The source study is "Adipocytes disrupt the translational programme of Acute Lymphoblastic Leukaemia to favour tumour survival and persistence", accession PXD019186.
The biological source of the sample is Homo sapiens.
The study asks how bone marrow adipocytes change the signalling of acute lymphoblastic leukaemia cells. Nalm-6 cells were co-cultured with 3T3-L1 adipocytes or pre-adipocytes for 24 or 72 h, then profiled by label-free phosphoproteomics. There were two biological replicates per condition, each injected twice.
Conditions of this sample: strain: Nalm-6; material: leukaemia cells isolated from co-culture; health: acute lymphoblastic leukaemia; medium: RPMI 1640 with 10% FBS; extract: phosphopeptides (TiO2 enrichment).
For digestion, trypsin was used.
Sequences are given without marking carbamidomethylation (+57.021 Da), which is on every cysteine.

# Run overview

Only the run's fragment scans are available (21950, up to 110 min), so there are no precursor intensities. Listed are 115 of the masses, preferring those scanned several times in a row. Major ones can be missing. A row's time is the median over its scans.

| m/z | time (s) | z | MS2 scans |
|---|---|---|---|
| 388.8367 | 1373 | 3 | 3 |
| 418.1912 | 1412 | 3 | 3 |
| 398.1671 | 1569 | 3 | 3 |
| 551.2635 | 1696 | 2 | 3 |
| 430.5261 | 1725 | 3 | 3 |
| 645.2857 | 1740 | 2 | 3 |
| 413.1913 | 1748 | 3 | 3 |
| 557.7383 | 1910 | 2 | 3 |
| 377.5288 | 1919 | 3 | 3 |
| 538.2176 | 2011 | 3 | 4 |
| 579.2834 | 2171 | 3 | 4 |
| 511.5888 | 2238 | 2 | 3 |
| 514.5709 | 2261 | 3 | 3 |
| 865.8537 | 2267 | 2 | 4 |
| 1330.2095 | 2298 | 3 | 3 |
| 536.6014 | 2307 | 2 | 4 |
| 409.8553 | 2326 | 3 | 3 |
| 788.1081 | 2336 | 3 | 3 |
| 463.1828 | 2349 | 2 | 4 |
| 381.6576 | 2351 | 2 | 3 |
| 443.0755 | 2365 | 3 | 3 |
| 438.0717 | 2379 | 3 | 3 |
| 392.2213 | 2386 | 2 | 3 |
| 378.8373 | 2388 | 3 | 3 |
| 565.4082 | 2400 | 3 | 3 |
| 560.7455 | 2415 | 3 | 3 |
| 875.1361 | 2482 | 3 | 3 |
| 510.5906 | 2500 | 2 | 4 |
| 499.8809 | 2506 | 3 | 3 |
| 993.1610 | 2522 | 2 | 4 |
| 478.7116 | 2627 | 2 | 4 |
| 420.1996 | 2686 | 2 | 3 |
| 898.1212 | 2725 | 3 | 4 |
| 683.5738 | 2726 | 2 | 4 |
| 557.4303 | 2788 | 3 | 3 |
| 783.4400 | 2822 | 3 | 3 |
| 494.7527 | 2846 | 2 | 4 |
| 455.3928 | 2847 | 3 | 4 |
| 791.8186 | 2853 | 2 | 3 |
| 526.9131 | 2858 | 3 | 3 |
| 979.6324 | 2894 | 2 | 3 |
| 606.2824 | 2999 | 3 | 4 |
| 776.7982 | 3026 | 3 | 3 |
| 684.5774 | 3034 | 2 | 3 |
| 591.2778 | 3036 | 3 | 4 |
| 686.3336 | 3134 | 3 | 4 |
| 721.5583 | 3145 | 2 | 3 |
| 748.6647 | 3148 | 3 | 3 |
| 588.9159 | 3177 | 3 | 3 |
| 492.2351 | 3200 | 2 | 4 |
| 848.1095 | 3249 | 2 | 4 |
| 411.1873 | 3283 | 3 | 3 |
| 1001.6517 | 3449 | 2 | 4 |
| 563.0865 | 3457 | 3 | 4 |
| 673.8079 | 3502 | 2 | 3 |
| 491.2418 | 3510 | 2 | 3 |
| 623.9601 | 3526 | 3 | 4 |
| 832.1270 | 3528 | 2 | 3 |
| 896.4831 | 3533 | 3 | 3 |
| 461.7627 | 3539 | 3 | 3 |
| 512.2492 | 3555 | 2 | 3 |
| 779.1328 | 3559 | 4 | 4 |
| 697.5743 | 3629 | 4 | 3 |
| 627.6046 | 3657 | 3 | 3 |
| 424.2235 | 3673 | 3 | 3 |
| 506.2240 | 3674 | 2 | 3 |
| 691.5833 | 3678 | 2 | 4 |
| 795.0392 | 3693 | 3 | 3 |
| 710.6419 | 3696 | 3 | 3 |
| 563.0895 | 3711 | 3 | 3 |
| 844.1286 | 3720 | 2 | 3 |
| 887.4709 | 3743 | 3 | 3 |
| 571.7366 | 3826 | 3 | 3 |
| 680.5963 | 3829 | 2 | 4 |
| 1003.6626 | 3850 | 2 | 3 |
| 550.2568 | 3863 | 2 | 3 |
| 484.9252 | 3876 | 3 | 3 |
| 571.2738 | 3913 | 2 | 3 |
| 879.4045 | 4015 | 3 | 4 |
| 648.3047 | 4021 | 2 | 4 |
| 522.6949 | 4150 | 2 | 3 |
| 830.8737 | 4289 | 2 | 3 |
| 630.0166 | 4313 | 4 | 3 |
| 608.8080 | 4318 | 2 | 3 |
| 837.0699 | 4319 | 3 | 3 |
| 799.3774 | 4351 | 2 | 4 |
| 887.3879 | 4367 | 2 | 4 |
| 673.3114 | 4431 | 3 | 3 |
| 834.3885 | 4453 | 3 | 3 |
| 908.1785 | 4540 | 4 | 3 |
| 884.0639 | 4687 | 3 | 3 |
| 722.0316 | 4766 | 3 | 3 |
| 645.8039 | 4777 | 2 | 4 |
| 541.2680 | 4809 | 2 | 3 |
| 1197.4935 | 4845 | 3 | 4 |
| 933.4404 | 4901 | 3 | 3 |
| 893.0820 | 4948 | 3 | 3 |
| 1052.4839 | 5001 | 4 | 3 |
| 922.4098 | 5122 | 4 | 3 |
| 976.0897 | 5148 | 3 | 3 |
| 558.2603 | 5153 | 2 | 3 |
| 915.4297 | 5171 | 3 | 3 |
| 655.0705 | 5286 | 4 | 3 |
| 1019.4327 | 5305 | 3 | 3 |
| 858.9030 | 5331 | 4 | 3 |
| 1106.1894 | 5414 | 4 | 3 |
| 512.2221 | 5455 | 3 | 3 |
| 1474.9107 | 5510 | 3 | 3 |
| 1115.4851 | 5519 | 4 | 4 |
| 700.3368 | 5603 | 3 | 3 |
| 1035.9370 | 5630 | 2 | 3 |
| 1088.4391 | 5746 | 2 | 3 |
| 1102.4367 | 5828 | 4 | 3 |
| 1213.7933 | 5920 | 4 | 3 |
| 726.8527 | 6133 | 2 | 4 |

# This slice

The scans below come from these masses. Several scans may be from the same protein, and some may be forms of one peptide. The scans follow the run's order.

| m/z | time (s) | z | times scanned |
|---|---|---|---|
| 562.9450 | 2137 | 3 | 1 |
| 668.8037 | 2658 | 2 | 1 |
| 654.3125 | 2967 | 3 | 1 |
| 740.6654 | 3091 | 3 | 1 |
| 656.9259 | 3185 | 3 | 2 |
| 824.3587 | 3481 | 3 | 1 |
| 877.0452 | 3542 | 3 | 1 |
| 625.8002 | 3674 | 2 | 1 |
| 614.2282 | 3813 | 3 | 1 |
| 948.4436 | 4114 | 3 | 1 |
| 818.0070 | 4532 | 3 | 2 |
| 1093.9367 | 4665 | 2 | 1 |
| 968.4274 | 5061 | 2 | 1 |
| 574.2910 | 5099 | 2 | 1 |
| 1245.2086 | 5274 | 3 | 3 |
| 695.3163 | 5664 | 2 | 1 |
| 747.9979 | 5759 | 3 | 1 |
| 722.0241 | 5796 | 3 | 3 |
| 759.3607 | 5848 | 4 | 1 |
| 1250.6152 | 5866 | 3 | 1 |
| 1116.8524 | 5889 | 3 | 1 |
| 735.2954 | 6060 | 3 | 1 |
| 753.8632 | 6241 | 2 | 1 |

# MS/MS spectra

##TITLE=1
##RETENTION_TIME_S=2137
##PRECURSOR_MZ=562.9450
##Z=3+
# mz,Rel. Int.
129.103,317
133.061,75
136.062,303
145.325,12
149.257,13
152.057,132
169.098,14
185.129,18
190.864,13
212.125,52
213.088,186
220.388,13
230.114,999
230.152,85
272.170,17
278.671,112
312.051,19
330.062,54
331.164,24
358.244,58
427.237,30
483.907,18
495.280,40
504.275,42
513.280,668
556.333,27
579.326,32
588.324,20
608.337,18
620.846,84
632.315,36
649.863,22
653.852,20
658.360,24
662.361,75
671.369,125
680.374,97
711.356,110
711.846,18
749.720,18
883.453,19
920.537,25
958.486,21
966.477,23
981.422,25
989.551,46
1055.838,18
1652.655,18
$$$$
Peptide call: KTKPPRPDS[+79.9663]PATTPN, 99%
Protein: ETS-related transcription factor Elf-1 (ELF1, P32519)
Matched peaks: {"y1": 133.061, "y2-NH3": 213.088, "y2": 230.114, "b2": 230.152, "y3": 331.164, "b3": 358.244, "b9-H3PO4²⁺": 495.280, "b11-H3PO4²⁺": 579.326, "b13-H3PO4²⁺": 680.374, "b8": 920.537, "b9-H3PO4": 989.551}

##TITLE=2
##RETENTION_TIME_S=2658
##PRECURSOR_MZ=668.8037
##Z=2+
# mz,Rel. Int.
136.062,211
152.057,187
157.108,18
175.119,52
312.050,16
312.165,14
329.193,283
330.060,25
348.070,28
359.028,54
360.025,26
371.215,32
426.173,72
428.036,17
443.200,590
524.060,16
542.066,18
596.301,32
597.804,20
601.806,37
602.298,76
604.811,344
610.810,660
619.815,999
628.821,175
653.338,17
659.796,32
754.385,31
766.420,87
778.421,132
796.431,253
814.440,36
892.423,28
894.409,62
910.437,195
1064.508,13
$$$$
Peptide call: RGNDPLTSS[+79.9663]PGR, 75%; RGNDPLTS[+79.9663]SPGR, 10%
The peaks do not settle the modification site.
Protein: DNA replication licensing factor MCM2 (MCM2, P49736)
Matched peaks (first sequence): {"y1-H2O": 157.108, "y1": 175.119, "y3-NH3": 312.165, "y3": 329.193, "b4-NH3": 426.173, "b4": 443.200, "precursor-H3PO4²⁺": 619.815, "b6": 653.338, "precursor-H2O²⁺": 659.796, "b7": 754.385, "y8-H3PO4": 796.431, "y8": 894.409, "b9-H3PO4": 910.437, "b11-H3PO4": 1064.508}

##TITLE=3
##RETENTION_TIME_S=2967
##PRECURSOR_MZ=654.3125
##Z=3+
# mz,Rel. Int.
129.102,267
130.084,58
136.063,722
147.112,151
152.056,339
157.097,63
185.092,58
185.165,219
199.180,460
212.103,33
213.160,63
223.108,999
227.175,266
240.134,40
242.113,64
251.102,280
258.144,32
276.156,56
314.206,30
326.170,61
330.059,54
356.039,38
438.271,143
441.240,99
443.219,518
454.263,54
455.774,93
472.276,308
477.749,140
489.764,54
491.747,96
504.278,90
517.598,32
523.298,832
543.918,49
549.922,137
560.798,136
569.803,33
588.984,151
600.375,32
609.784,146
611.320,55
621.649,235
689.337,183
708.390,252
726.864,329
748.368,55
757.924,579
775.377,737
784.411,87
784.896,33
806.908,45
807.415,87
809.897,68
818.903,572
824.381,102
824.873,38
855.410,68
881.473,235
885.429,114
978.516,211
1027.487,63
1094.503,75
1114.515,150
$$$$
Peptide call: HERPAGPGT[+79.9663]PPPDSGPLAK, 60%
Protein: eIF-2-alpha kinase GCN2 (EIF2AK4, Q9P2K8), if the peptide is right
Matched peaks: {"y1-H2O": 129.102, "y1-NH3": 130.084, "y1": 147.112, "y3-NH3": 314.206, "y9²⁺": 441.240, "b9-H3PO4²⁺": 443.219, "y10²⁺": 489.764, "b10-H3PO4²⁺": 491.747, "precursor-H3PO4³⁺": 621.649, "y8": 784.411, "y9": 881.473, "b9-H3PO4": 885.429, "y10": 978.516}

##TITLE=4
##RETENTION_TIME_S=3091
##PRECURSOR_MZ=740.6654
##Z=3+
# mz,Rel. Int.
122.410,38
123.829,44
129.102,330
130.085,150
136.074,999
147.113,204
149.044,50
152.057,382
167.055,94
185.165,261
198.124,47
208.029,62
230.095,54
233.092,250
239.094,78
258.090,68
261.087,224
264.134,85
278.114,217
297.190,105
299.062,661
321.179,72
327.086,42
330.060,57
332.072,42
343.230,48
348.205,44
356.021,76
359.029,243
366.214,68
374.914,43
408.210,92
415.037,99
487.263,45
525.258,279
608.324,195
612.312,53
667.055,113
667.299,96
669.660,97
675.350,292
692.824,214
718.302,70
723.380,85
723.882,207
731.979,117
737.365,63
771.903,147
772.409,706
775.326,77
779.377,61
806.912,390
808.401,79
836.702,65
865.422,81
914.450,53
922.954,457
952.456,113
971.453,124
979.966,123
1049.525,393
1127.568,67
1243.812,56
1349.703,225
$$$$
Peptide call: YNTEGRVS[+79.9663]PSPSQESLSSSK, 80%; YNTEGRVSPS[+79.9663]PSQESLSSSK, 15%; YNT[+79.9663]EGRVSPSPSQESLSSSK, 5%
The peaks do not settle the modification site.
Protein: WD repeat-containing protein 44 (WDR44, Q5JSH3)
Matched peaks (first sequence): {"y1-H2O": 129.102, "y1-NH3": 130.085, "imm Y": 136.074, "y1": 147.113, "b2-NH3": 261.087, "b2": 278.114, "y3": 321.179, "y4": 408.210, "y10²⁺": 525.258, "y6": 608.324, "y7": 737.365, "y8": 865.422, "y18-H3PO4²⁺": 922.954, "y9": 952.456, "y19-H3PO4²⁺": 979.966}

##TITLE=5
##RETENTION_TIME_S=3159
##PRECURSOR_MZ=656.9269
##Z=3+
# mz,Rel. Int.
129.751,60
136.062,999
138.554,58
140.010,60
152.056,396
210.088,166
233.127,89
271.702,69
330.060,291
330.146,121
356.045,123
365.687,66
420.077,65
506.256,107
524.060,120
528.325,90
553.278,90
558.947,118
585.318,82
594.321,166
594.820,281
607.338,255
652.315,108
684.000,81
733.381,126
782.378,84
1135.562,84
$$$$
Peptide call: S[+79.9663]AS[+79.9663]PYPSHSLSS[+79.9663]PQRK, 35%; S[+79.9663]AS[+79.9663]PYPSHSLS[+79.9663]SPQRK, 10%; S[+79.9663]AS[+79.9663]PYPSHS[+79.9663]LSSPQRK, 10%; S[+79.9663]AS[+79.9663]PYPS[+79.9663]HSLSSPQRK, 5%
The peaks do not settle the modification site.
Protein: Zinc finger CCCH domain-containing protein 13 (ZC3H13, Q5T200), if the peptide is right
Matched peaks (first sequence): {"a1": 140.010, "y4": 528.325, "y11²⁺": 652.315, "y13-H3PO4²⁺": 733.381, "y13²⁺": 782.378}

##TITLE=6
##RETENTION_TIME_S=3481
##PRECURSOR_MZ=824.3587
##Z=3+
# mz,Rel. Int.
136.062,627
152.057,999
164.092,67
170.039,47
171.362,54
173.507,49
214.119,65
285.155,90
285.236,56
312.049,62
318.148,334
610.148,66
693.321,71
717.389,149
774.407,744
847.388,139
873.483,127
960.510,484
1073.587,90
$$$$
Peptide call: no peptide assigned

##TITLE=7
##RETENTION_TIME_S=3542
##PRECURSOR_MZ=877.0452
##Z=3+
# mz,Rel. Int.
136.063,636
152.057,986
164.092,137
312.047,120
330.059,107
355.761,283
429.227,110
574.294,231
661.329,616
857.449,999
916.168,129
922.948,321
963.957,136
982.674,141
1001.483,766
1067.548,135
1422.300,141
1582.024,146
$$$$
Peptide call: ASS[+79.9663]DGEGTMSRPASVDGSPVSPSTNR, 25%; AS[+79.9663]SDGEGTMSRPASVDGSPVSPSTNR, 20%; ASSDGEGT[+79.9663]MSRPASVDGSPVSPSTNR, 10%
The peaks do not settle the modification site.
Protein: Insulin receptor substrate 1 (IRS1, P35568), if the peptide is right
Matched peaks (first sequence): {"y8²⁺": 429.227, "y5": 574.294, "y6": 661.329, "y8": 857.449, "y18²⁺": 922.948}

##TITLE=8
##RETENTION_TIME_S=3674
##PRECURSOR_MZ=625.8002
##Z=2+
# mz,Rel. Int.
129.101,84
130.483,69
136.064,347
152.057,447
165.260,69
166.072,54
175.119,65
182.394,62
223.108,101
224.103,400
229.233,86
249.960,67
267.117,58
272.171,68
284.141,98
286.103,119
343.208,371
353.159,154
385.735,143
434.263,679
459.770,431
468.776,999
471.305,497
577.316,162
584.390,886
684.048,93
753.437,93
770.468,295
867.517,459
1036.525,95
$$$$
Peptide call: TDS[+79.9663]PWIKPAR, 90%; T[+79.9663]DSPWIKPAR, 5%
The peaks do not settle the modification site.
Protein: Histone-lysine N-methyltransferase EHMT1 (EHMT1, Q9H9B1)
Matched peaks (first sequence): {"y1": 175.119, "PW internal": 284.141, "b3-H3PO4": 286.103, "y3": 343.208, "y6²⁺": 385.735, "y7²⁺": 434.263, "y8-H3PO4²⁺": 468.776, "y4": 471.305, "y5": 584.390, "y6-NH3": 753.437, "y6": 770.468, "y7": 867.517}

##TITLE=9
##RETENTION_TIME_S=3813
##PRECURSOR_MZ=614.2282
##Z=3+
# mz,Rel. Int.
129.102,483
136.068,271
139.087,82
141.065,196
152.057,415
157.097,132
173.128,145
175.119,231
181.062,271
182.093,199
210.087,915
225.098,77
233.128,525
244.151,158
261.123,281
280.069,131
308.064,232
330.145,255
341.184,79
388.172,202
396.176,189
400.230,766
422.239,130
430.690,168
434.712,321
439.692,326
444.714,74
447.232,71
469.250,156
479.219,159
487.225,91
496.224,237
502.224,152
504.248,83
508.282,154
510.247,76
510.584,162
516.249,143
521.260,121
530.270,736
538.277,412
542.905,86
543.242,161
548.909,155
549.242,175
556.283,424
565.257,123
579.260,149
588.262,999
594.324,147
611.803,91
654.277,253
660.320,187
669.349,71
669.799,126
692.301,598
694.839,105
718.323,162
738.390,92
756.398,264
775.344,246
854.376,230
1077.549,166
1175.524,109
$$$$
Peptide call: S[+79.9663]AS[+79.9663]PYPSHSLSS[+79.9663]PQR, 95%
Protein: Zinc finger CCCH domain-containing protein 13 (ZC3H13, Q5T200)
Matched peaks: {"b2-H3PO4": 141.065, "y1": 175.119, "b3-H3PO4": 308.064, "y3": 400.230, "y8-H3PO4²⁺": 447.232, "y4-H3PO4": 469.250, "y12³⁺": 479.219, "y8²⁺": 496.224, "y5-H3PO4": 556.283, "y10-H2O²⁺": 579.260, "y10²⁺": 588.262, "y11²⁺": 669.799, "y12²⁺": 718.323, "y7-H3PO4": 756.398, "y7": 854.376, "y10-H3PO4": 1077.549, "y10": 1175.524}

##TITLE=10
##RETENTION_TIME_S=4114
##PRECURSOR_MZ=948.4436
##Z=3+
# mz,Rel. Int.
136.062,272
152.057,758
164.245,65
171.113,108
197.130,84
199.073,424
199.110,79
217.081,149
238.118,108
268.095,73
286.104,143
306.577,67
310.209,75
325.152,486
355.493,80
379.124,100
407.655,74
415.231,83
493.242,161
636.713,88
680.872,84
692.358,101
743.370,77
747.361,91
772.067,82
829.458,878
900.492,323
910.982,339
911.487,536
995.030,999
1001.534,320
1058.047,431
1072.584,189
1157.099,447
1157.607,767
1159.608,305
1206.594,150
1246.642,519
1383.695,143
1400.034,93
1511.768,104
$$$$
Peptide call: ESSEPTGS[+79.9663]PAPVIQHSSATAPSNGLSVR, 85%
Protein: Cyclic AMP-dependent transcription factor ATF-7 (ATF7, P17544)
Matched peaks: {"GL internal": 171.113, "PV internal": 197.130, "b2-H2O": 199.073, "b2": 217.081, "b3-H2O": 286.104, "y8²⁺": 415.231, "y14²⁺": 692.358, "y8": 829.458, "y9": 900.492, "y18²⁺": 910.982, "y18²⁺ M+1": 911.487, "y20²⁺": 995.030, "y10": 1001.534, "y22-H3PO4²⁺": 1058.047, "y11": 1072.584, "y24-H3PO4²⁺": 1157.099, "y24-H3PO4²⁺ M+1": 1157.607, "y12": 1159.608, "y13": 1246.642, "y14": 1383.695, "y15": 1511.768}

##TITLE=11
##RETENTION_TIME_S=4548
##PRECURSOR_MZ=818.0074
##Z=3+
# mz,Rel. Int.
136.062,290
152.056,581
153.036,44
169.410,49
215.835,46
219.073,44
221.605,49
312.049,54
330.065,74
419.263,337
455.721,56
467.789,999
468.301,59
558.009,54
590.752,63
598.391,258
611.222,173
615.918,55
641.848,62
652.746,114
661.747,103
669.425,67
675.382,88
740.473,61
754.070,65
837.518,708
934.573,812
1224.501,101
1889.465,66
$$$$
Peptide call: KRES[+79.9663]ES[+79.9663]ES[+79.9663]DETPPAAPQLIK, 25%; KRES[+79.9663]ESES[+79.9663]DET[+79.9663]PPAAPQLIK, 20%; KRESES[+79.9663]ES[+79.9663]DET[+79.9663]PPAAPQLIK, 20%; KRES[+79.9663]ES[+79.9663]ESDET[+79.9663]PPAAPQLIK, 15%
The peaks do not settle the modification site.
Protein: H/ACA ribonucleoprotein complex subunit DKC1 (DKC1, O60832)
Matched peaks (first sequence): {"y8²⁺": 419.263, "y9²⁺": 467.789, "y5": 598.391, "y6": 669.425, "y7": 740.473, "y8": 837.518, "y9": 934.573}

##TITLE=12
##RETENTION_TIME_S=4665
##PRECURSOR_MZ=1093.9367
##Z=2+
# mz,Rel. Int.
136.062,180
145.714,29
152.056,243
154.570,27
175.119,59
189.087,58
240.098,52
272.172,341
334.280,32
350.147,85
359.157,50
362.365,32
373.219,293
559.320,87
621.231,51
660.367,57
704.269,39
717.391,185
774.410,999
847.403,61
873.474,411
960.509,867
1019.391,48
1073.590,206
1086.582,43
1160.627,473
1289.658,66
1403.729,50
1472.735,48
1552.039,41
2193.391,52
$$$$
Peptide call: TSS[+79.9663]TCS[+79.9663]NESLSVGGTSVTPR, 65%; TSST[+79.9663]CS[+79.9663]NESLSVGGTSVTPR, 25%; TS[+79.9663]STCS[+79.9663]NESLSVGGTSVTPR, 5%
The peaks do not settle the modification site.
Protein: TBC1 domain family member 4 (TBC1D4, O60343)
Matched peaks (first sequence): {"y1": 175.119, "b2": 189.087, "y2": 272.172, "b4-H3PO4": 359.157, "y3": 373.219, "y5": 559.320, "y6": 660.367, "y7": 717.391, "y8": 774.410, "y9": 873.474, "y10": 960.509, "y11": 1073.590, "y12": 1160.627, "y13": 1289.658, "y15-H3PO4": 1472.735}

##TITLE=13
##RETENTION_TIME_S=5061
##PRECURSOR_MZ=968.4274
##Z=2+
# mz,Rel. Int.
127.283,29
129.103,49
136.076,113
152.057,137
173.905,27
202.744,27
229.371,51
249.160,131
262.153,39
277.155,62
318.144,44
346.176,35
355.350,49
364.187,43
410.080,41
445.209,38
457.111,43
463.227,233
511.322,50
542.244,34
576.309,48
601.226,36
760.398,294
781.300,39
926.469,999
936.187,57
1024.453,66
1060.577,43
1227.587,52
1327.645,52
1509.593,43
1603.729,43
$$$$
Peptide call: IYSFTDNAPS[+79.9663]PSIGGSSR, 90%
Protein: Zinc finger protein 609 (ZNF609, O15014)
Matched peaks: {"imm Y": 136.076, "a2": 249.160, "y2": 262.153, "b2": 277.155, "b3-H2O": 346.176, "b3": 364.187, "y5": 463.227, "y6": 576.309, "y8": 760.398, "y10-H3PO4": 926.469, "y10": 1024.453}

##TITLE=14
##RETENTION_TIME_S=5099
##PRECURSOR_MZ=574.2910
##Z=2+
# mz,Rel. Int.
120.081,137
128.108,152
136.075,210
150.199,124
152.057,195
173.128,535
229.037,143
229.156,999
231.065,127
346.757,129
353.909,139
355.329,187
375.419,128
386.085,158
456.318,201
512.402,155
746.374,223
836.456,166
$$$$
Peptide call: [-17.0265]-QAEELRQYK, 55%
Protein: NBPF family member NBPF1 (NBPF1, Q3BBV0) (or a close relative), if the peptide is right
Matched peaks: {"imm Y": 136.075, "y6": 836.456}

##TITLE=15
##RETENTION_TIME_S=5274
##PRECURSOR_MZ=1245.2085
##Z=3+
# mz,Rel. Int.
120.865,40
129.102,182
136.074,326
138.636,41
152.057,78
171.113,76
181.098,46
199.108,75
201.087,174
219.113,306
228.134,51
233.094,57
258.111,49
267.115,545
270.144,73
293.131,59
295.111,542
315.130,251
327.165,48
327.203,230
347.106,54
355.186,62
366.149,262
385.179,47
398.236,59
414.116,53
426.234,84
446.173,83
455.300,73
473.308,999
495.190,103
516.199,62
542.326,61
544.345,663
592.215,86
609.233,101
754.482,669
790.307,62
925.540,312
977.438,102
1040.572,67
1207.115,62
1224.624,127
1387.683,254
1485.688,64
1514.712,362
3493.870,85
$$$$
Peptide call: YMAENPTAGVVQEEEEDNLEYDS[+79.9663]DGNPIAPTKK, 90%
Protein: ATP-dependent RNA helicase DDX42 (DDX42, Q86XP3)
Matched peaks: {"y1-H2O": 129.102, "imm Y": 136.074, "PT-CO internal": 171.113, "PT-H2O internal": 181.098, "PT internal": 199.108, "AE internal": 201.087, "VQ internal": 228.134, "a2": 267.115, "PTA internal": 270.144, "b2": 295.111, "AEN internal": 315.130, "PTAG internal": 327.165, "VVQ internal": 327.203, "b3": 366.149, "APTK internal": 398.236, "PTAGV internal": 426.234, "MAEN internal": 446.173, "y4-H2O": 455.300, "y4": 473.308, "b4": 495.190, "y5": 544.345, "b5": 609.233, "y7": 754.482, "b7-NH3": 790.307, "y9": 925.540, "y10": 1040.572, "y12-H3PO4": 1224.624, "y13-H3PO4": 1387.683}

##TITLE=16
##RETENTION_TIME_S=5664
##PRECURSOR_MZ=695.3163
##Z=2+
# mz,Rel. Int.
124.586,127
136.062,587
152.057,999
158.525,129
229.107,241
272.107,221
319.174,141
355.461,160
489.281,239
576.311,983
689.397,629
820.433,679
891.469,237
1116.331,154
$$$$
Peptide call: LSS[+79.9663]MAMISGLSGR, 55%; LS[+79.9663]SMAMISGLSGR, 45%
The peaks do not settle the modification site.
Protein: Myosin light chain kinase, smooth muscle (MYLK, Q15746)
Matched peaks (first sequence): {"y3": 319.174, "y5": 489.281, "y6": 576.311, "y7": 689.397, "y8": 820.433, "y9": 891.469}

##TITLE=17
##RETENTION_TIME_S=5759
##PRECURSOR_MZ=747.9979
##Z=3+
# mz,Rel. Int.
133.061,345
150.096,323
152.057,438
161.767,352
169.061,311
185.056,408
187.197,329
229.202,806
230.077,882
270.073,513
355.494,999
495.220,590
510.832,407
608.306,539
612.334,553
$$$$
Peptide call: none found

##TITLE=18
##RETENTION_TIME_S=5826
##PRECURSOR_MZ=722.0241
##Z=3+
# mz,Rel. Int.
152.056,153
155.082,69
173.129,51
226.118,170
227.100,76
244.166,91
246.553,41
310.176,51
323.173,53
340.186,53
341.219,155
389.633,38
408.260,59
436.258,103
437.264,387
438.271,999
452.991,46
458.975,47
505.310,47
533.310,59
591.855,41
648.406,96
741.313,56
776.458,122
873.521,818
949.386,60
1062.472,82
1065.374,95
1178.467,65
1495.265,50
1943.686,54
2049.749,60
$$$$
Peptide call: ATGDTS[+79.9663]PEPELLPGAPLPPPK, 65%; AT[+79.9663]GDTSPEPELLPGAPLPPPK, 15%; ATGDT[+79.9663]SPEPELLPGAPLPPPK, 10%
The peaks do not settle the modification site.
Protein: Eukaryotic translation initiation factor 3 subunit G (EIF3G, O75821)
Matched peaks (first sequence): {"b2-H2O": 155.082, "PGA internal": 226.118, "y2": 244.166, "PGAP internal": 323.173, "PEL internal": 340.186, "y3": 341.219, "PGAPL internal": 436.258, "y9²⁺": 437.264, "y4": 438.271, "PGAPLP internal": 533.310, "y6": 648.406, "b8-H3PO4": 741.313, "y8": 776.458, "y9": 873.521, "b10": 1065.374, "b11": 1178.467}

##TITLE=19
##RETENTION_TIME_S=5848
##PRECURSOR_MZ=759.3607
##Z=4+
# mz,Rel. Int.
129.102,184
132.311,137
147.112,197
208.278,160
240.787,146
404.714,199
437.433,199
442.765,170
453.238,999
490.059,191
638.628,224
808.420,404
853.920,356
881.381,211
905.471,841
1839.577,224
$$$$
Peptide call: [+42.0106]-S[+79.9663]TVHEILCKLSLEGDHSTPPSAYGSVK, 40%; [+42.0106]-ST[+79.9663]VHEILCKLSLEGDHSTPPSAYGSVK, 10%
The peaks do not settle the modification site.
Protein: Annexin A2 (ANXA2, P07355) (or a close relative), if the peptide is right
Matched peaks (first sequence): {"y1-H2O": 129.102, "y1": 147.112, "y8²⁺": 404.714, "y9²⁺": 453.238, "y8": 808.420, "b15-H3PO4²⁺": 853.920, "y9": 905.471}

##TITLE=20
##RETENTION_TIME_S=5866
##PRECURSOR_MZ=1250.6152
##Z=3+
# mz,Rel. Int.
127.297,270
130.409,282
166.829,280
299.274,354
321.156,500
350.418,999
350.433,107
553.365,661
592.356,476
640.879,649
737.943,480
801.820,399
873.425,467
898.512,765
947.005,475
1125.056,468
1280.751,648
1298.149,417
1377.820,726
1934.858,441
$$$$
Peptide call: KPSKYPLCSADAAVSTT[+79.9663]PPGS[+79.9663]PPPPPPLPEPPVLK, 15%; KPSKYPLCSADAAVS[+79.9663]TTPPGS[+79.9663]PPPPPPLPEPPVLK, 10%; KPSKY[+79.9663]PLCSADAAVSTTPPGS[+79.9663]PPPPPPLPEPPVLK, 5%; KPSKYPLCS[+79.9663]ADAAVSTTPPGS[+79.9663]PPPPPPLPEPPVLK, 5%
The peaks do not settle the modification site.
Protein: Death-inducer obliterator 1 (DIDO1, Q9BTC0), if the peptide is right
Matched peaks (first sequence): {"y5": 553.365, "y11²⁺": 592.356, "y12²⁺": 640.879, "y14²⁺": 737.943, "y18²⁺": 947.005, "y12": 1280.751, "y13": 1377.820}

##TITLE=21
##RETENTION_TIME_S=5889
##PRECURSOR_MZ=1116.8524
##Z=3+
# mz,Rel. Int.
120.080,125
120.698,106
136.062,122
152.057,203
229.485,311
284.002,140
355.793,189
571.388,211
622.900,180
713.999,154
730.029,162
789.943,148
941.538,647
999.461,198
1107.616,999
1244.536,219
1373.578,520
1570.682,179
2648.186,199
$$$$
Peptide call: RDPSSNDINGGMEPTPSTVSTPS[+79.9663]PSADLLGLR, 60%
Protein: AP-2 complex subunit alpha-1 (AP2A1, O95782), if the peptide is right
Matched peaks: {"y5": 571.388, "y9": 941.538, "b9": 999.461, "y11-H3PO4": 1107.616, "b12": 1244.536, "b13": 1373.578}

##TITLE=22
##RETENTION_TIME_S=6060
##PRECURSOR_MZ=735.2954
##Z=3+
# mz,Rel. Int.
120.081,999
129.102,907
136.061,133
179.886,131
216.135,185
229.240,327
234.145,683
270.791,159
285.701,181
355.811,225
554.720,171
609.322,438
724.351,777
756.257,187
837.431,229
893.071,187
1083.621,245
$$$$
Peptide call: KS[+79.9663]PVFS[+79.9663]DEDSDLDFDISK, 20%; KS[+79.9663]PVFSDEDS[+79.9663]DLDFDISK, 20%; KSPVFS[+79.9663]DEDS[+79.9663]DLDFDISK, 15%
The peaks do not settle the modification site.
Protein: U3 small nucleolar ribonucleoprotein protein MPP10 (MPHOSPH10, O00566), if the peptide is right
Matched peaks (first sequence): {"imm F": 120.081, "y1-H2O": 129.102, "y2-H2O": 216.135, "y2": 234.145, "y5": 609.322, "y6": 724.351, "y7": 837.431}

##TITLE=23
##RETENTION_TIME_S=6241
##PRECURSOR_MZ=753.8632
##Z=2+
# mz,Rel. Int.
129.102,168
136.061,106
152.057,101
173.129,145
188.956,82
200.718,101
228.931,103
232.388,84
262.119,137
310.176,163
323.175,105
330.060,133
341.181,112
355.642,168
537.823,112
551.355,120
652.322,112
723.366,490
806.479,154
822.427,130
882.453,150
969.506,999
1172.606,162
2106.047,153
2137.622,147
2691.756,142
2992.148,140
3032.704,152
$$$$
Peptide call: LGS[+79.9663]TVFVANLDYK, 70%; LGST[+79.9663]VFVANLDYK, 25%
The peaks do not settle the modification site.
Protein: Heterogeneous nuclear ribonucleoprotein M (HNRNPM, P52272)
Matched peaks (first sequence): {"y1-H2O": 129.102, "y2": 310.176, "b4-H3PO4": 341.181, "y5": 652.322, "y6": 723.366, "y7": 822.427, "y8": 969.506}

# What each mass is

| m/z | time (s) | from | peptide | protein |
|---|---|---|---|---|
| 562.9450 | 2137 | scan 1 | KTKPPRPDS[+79.9663]PATTPN | ELF1 |
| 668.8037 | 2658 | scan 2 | RGNDPLTSS[+79.9663]PGR (site uncertain) | MCM2 |
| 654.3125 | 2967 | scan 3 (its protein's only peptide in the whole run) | HERPAGPGT[+79.9663]PPPDSGPLAK (uncertain) | EIF2AK4, if the peptide is right (rests on one peptide) |
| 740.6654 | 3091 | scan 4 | YNTEGRVS[+79.9663]PSPSQESLSSSK (site uncertain) | WDR44 |
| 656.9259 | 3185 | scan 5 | S[+79.9663]AS[+79.9663]PYPSHSLSS[+79.9663]PQRK (only a guess) | ZC3H13, if the peptide is right |
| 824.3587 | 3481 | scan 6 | no label | - |
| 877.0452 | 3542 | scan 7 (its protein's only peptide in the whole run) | ASS[+79.9663]DGEGTMSRPASVDGSPVSPSTNR (only a guess) | IRS1, if the peptide is right (rests on one peptide) |
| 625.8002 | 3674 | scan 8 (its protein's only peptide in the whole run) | TDS[+79.9663]PWIKPAR (site uncertain) | EHMT1 (rests on one peptide) |
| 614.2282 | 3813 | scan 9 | S[+79.9663]AS[+79.9663]PYPSHSLSS[+79.9663]PQR | ZC3H13 |
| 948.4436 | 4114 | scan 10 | ESSEPTGS[+79.9663]PAPVIQHSSATAPSNGLSVR | ATF7 |
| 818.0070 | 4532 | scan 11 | KRES[+79.9663]ES[+79.9663]ES[+79.9663]DETPPAAPQLIK (site uncertain) | DKC1 |
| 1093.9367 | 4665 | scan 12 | TSS[+79.9663]TCS[+79.9663]NESLSVGGTSVTPR (site uncertain) | TBC1D4 |
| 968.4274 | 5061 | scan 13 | IYSFTDNAPS[+79.9663]PSIGGSSR | ZNF609 |
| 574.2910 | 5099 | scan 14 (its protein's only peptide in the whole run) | [-17.0265]-QAEELRQYK (uncertain) | NBPF1 (or a close relative), if the peptide is right (rests on one peptide) |
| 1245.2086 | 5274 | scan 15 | YMAENPTAGVVQEEEEDNLEYDS[+79.9663]DGNPIAPTKK | DDX42 |
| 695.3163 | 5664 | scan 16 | LSS[+79.9663]MAMISGLSGR (site uncertain) | MYLK |
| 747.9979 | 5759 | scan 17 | no label | - |
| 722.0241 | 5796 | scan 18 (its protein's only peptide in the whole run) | ATGDTS[+79.9663]PEPELLPGAPLPPPK (site uncertain) | EIF3G (rests on one peptide) |
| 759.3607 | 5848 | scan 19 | [+42.0106]-S[+79.9663]TVHEILCKLSLEGDHSTPPSAYGSVK (only a guess) | ANXA2 (or a close relative), if the peptide is right |
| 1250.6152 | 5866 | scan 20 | KPSKYPLCSADAAVSTT[+79.9663]PPGS[+79.9663]PPPPPPLPEPPVLK (only a guess) | DIDO1, if the peptide is right |
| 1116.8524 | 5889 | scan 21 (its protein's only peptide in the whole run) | RDPSSNDINGGMEPTPSTVSTPS[+79.9663]PSADLLGLR (uncertain) | AP2A1, if the peptide is right (rests on one peptide) |
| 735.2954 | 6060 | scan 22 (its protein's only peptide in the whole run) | KS[+79.9663]PVFS[+79.9663]DEDSDLDFDISK (only a guess) | MPHOSPH10, if the peptide is right (rests on one peptide) |
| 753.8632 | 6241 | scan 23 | LGS[+79.9663]TVFVANLDYK (site uncertain) | HNRNPM |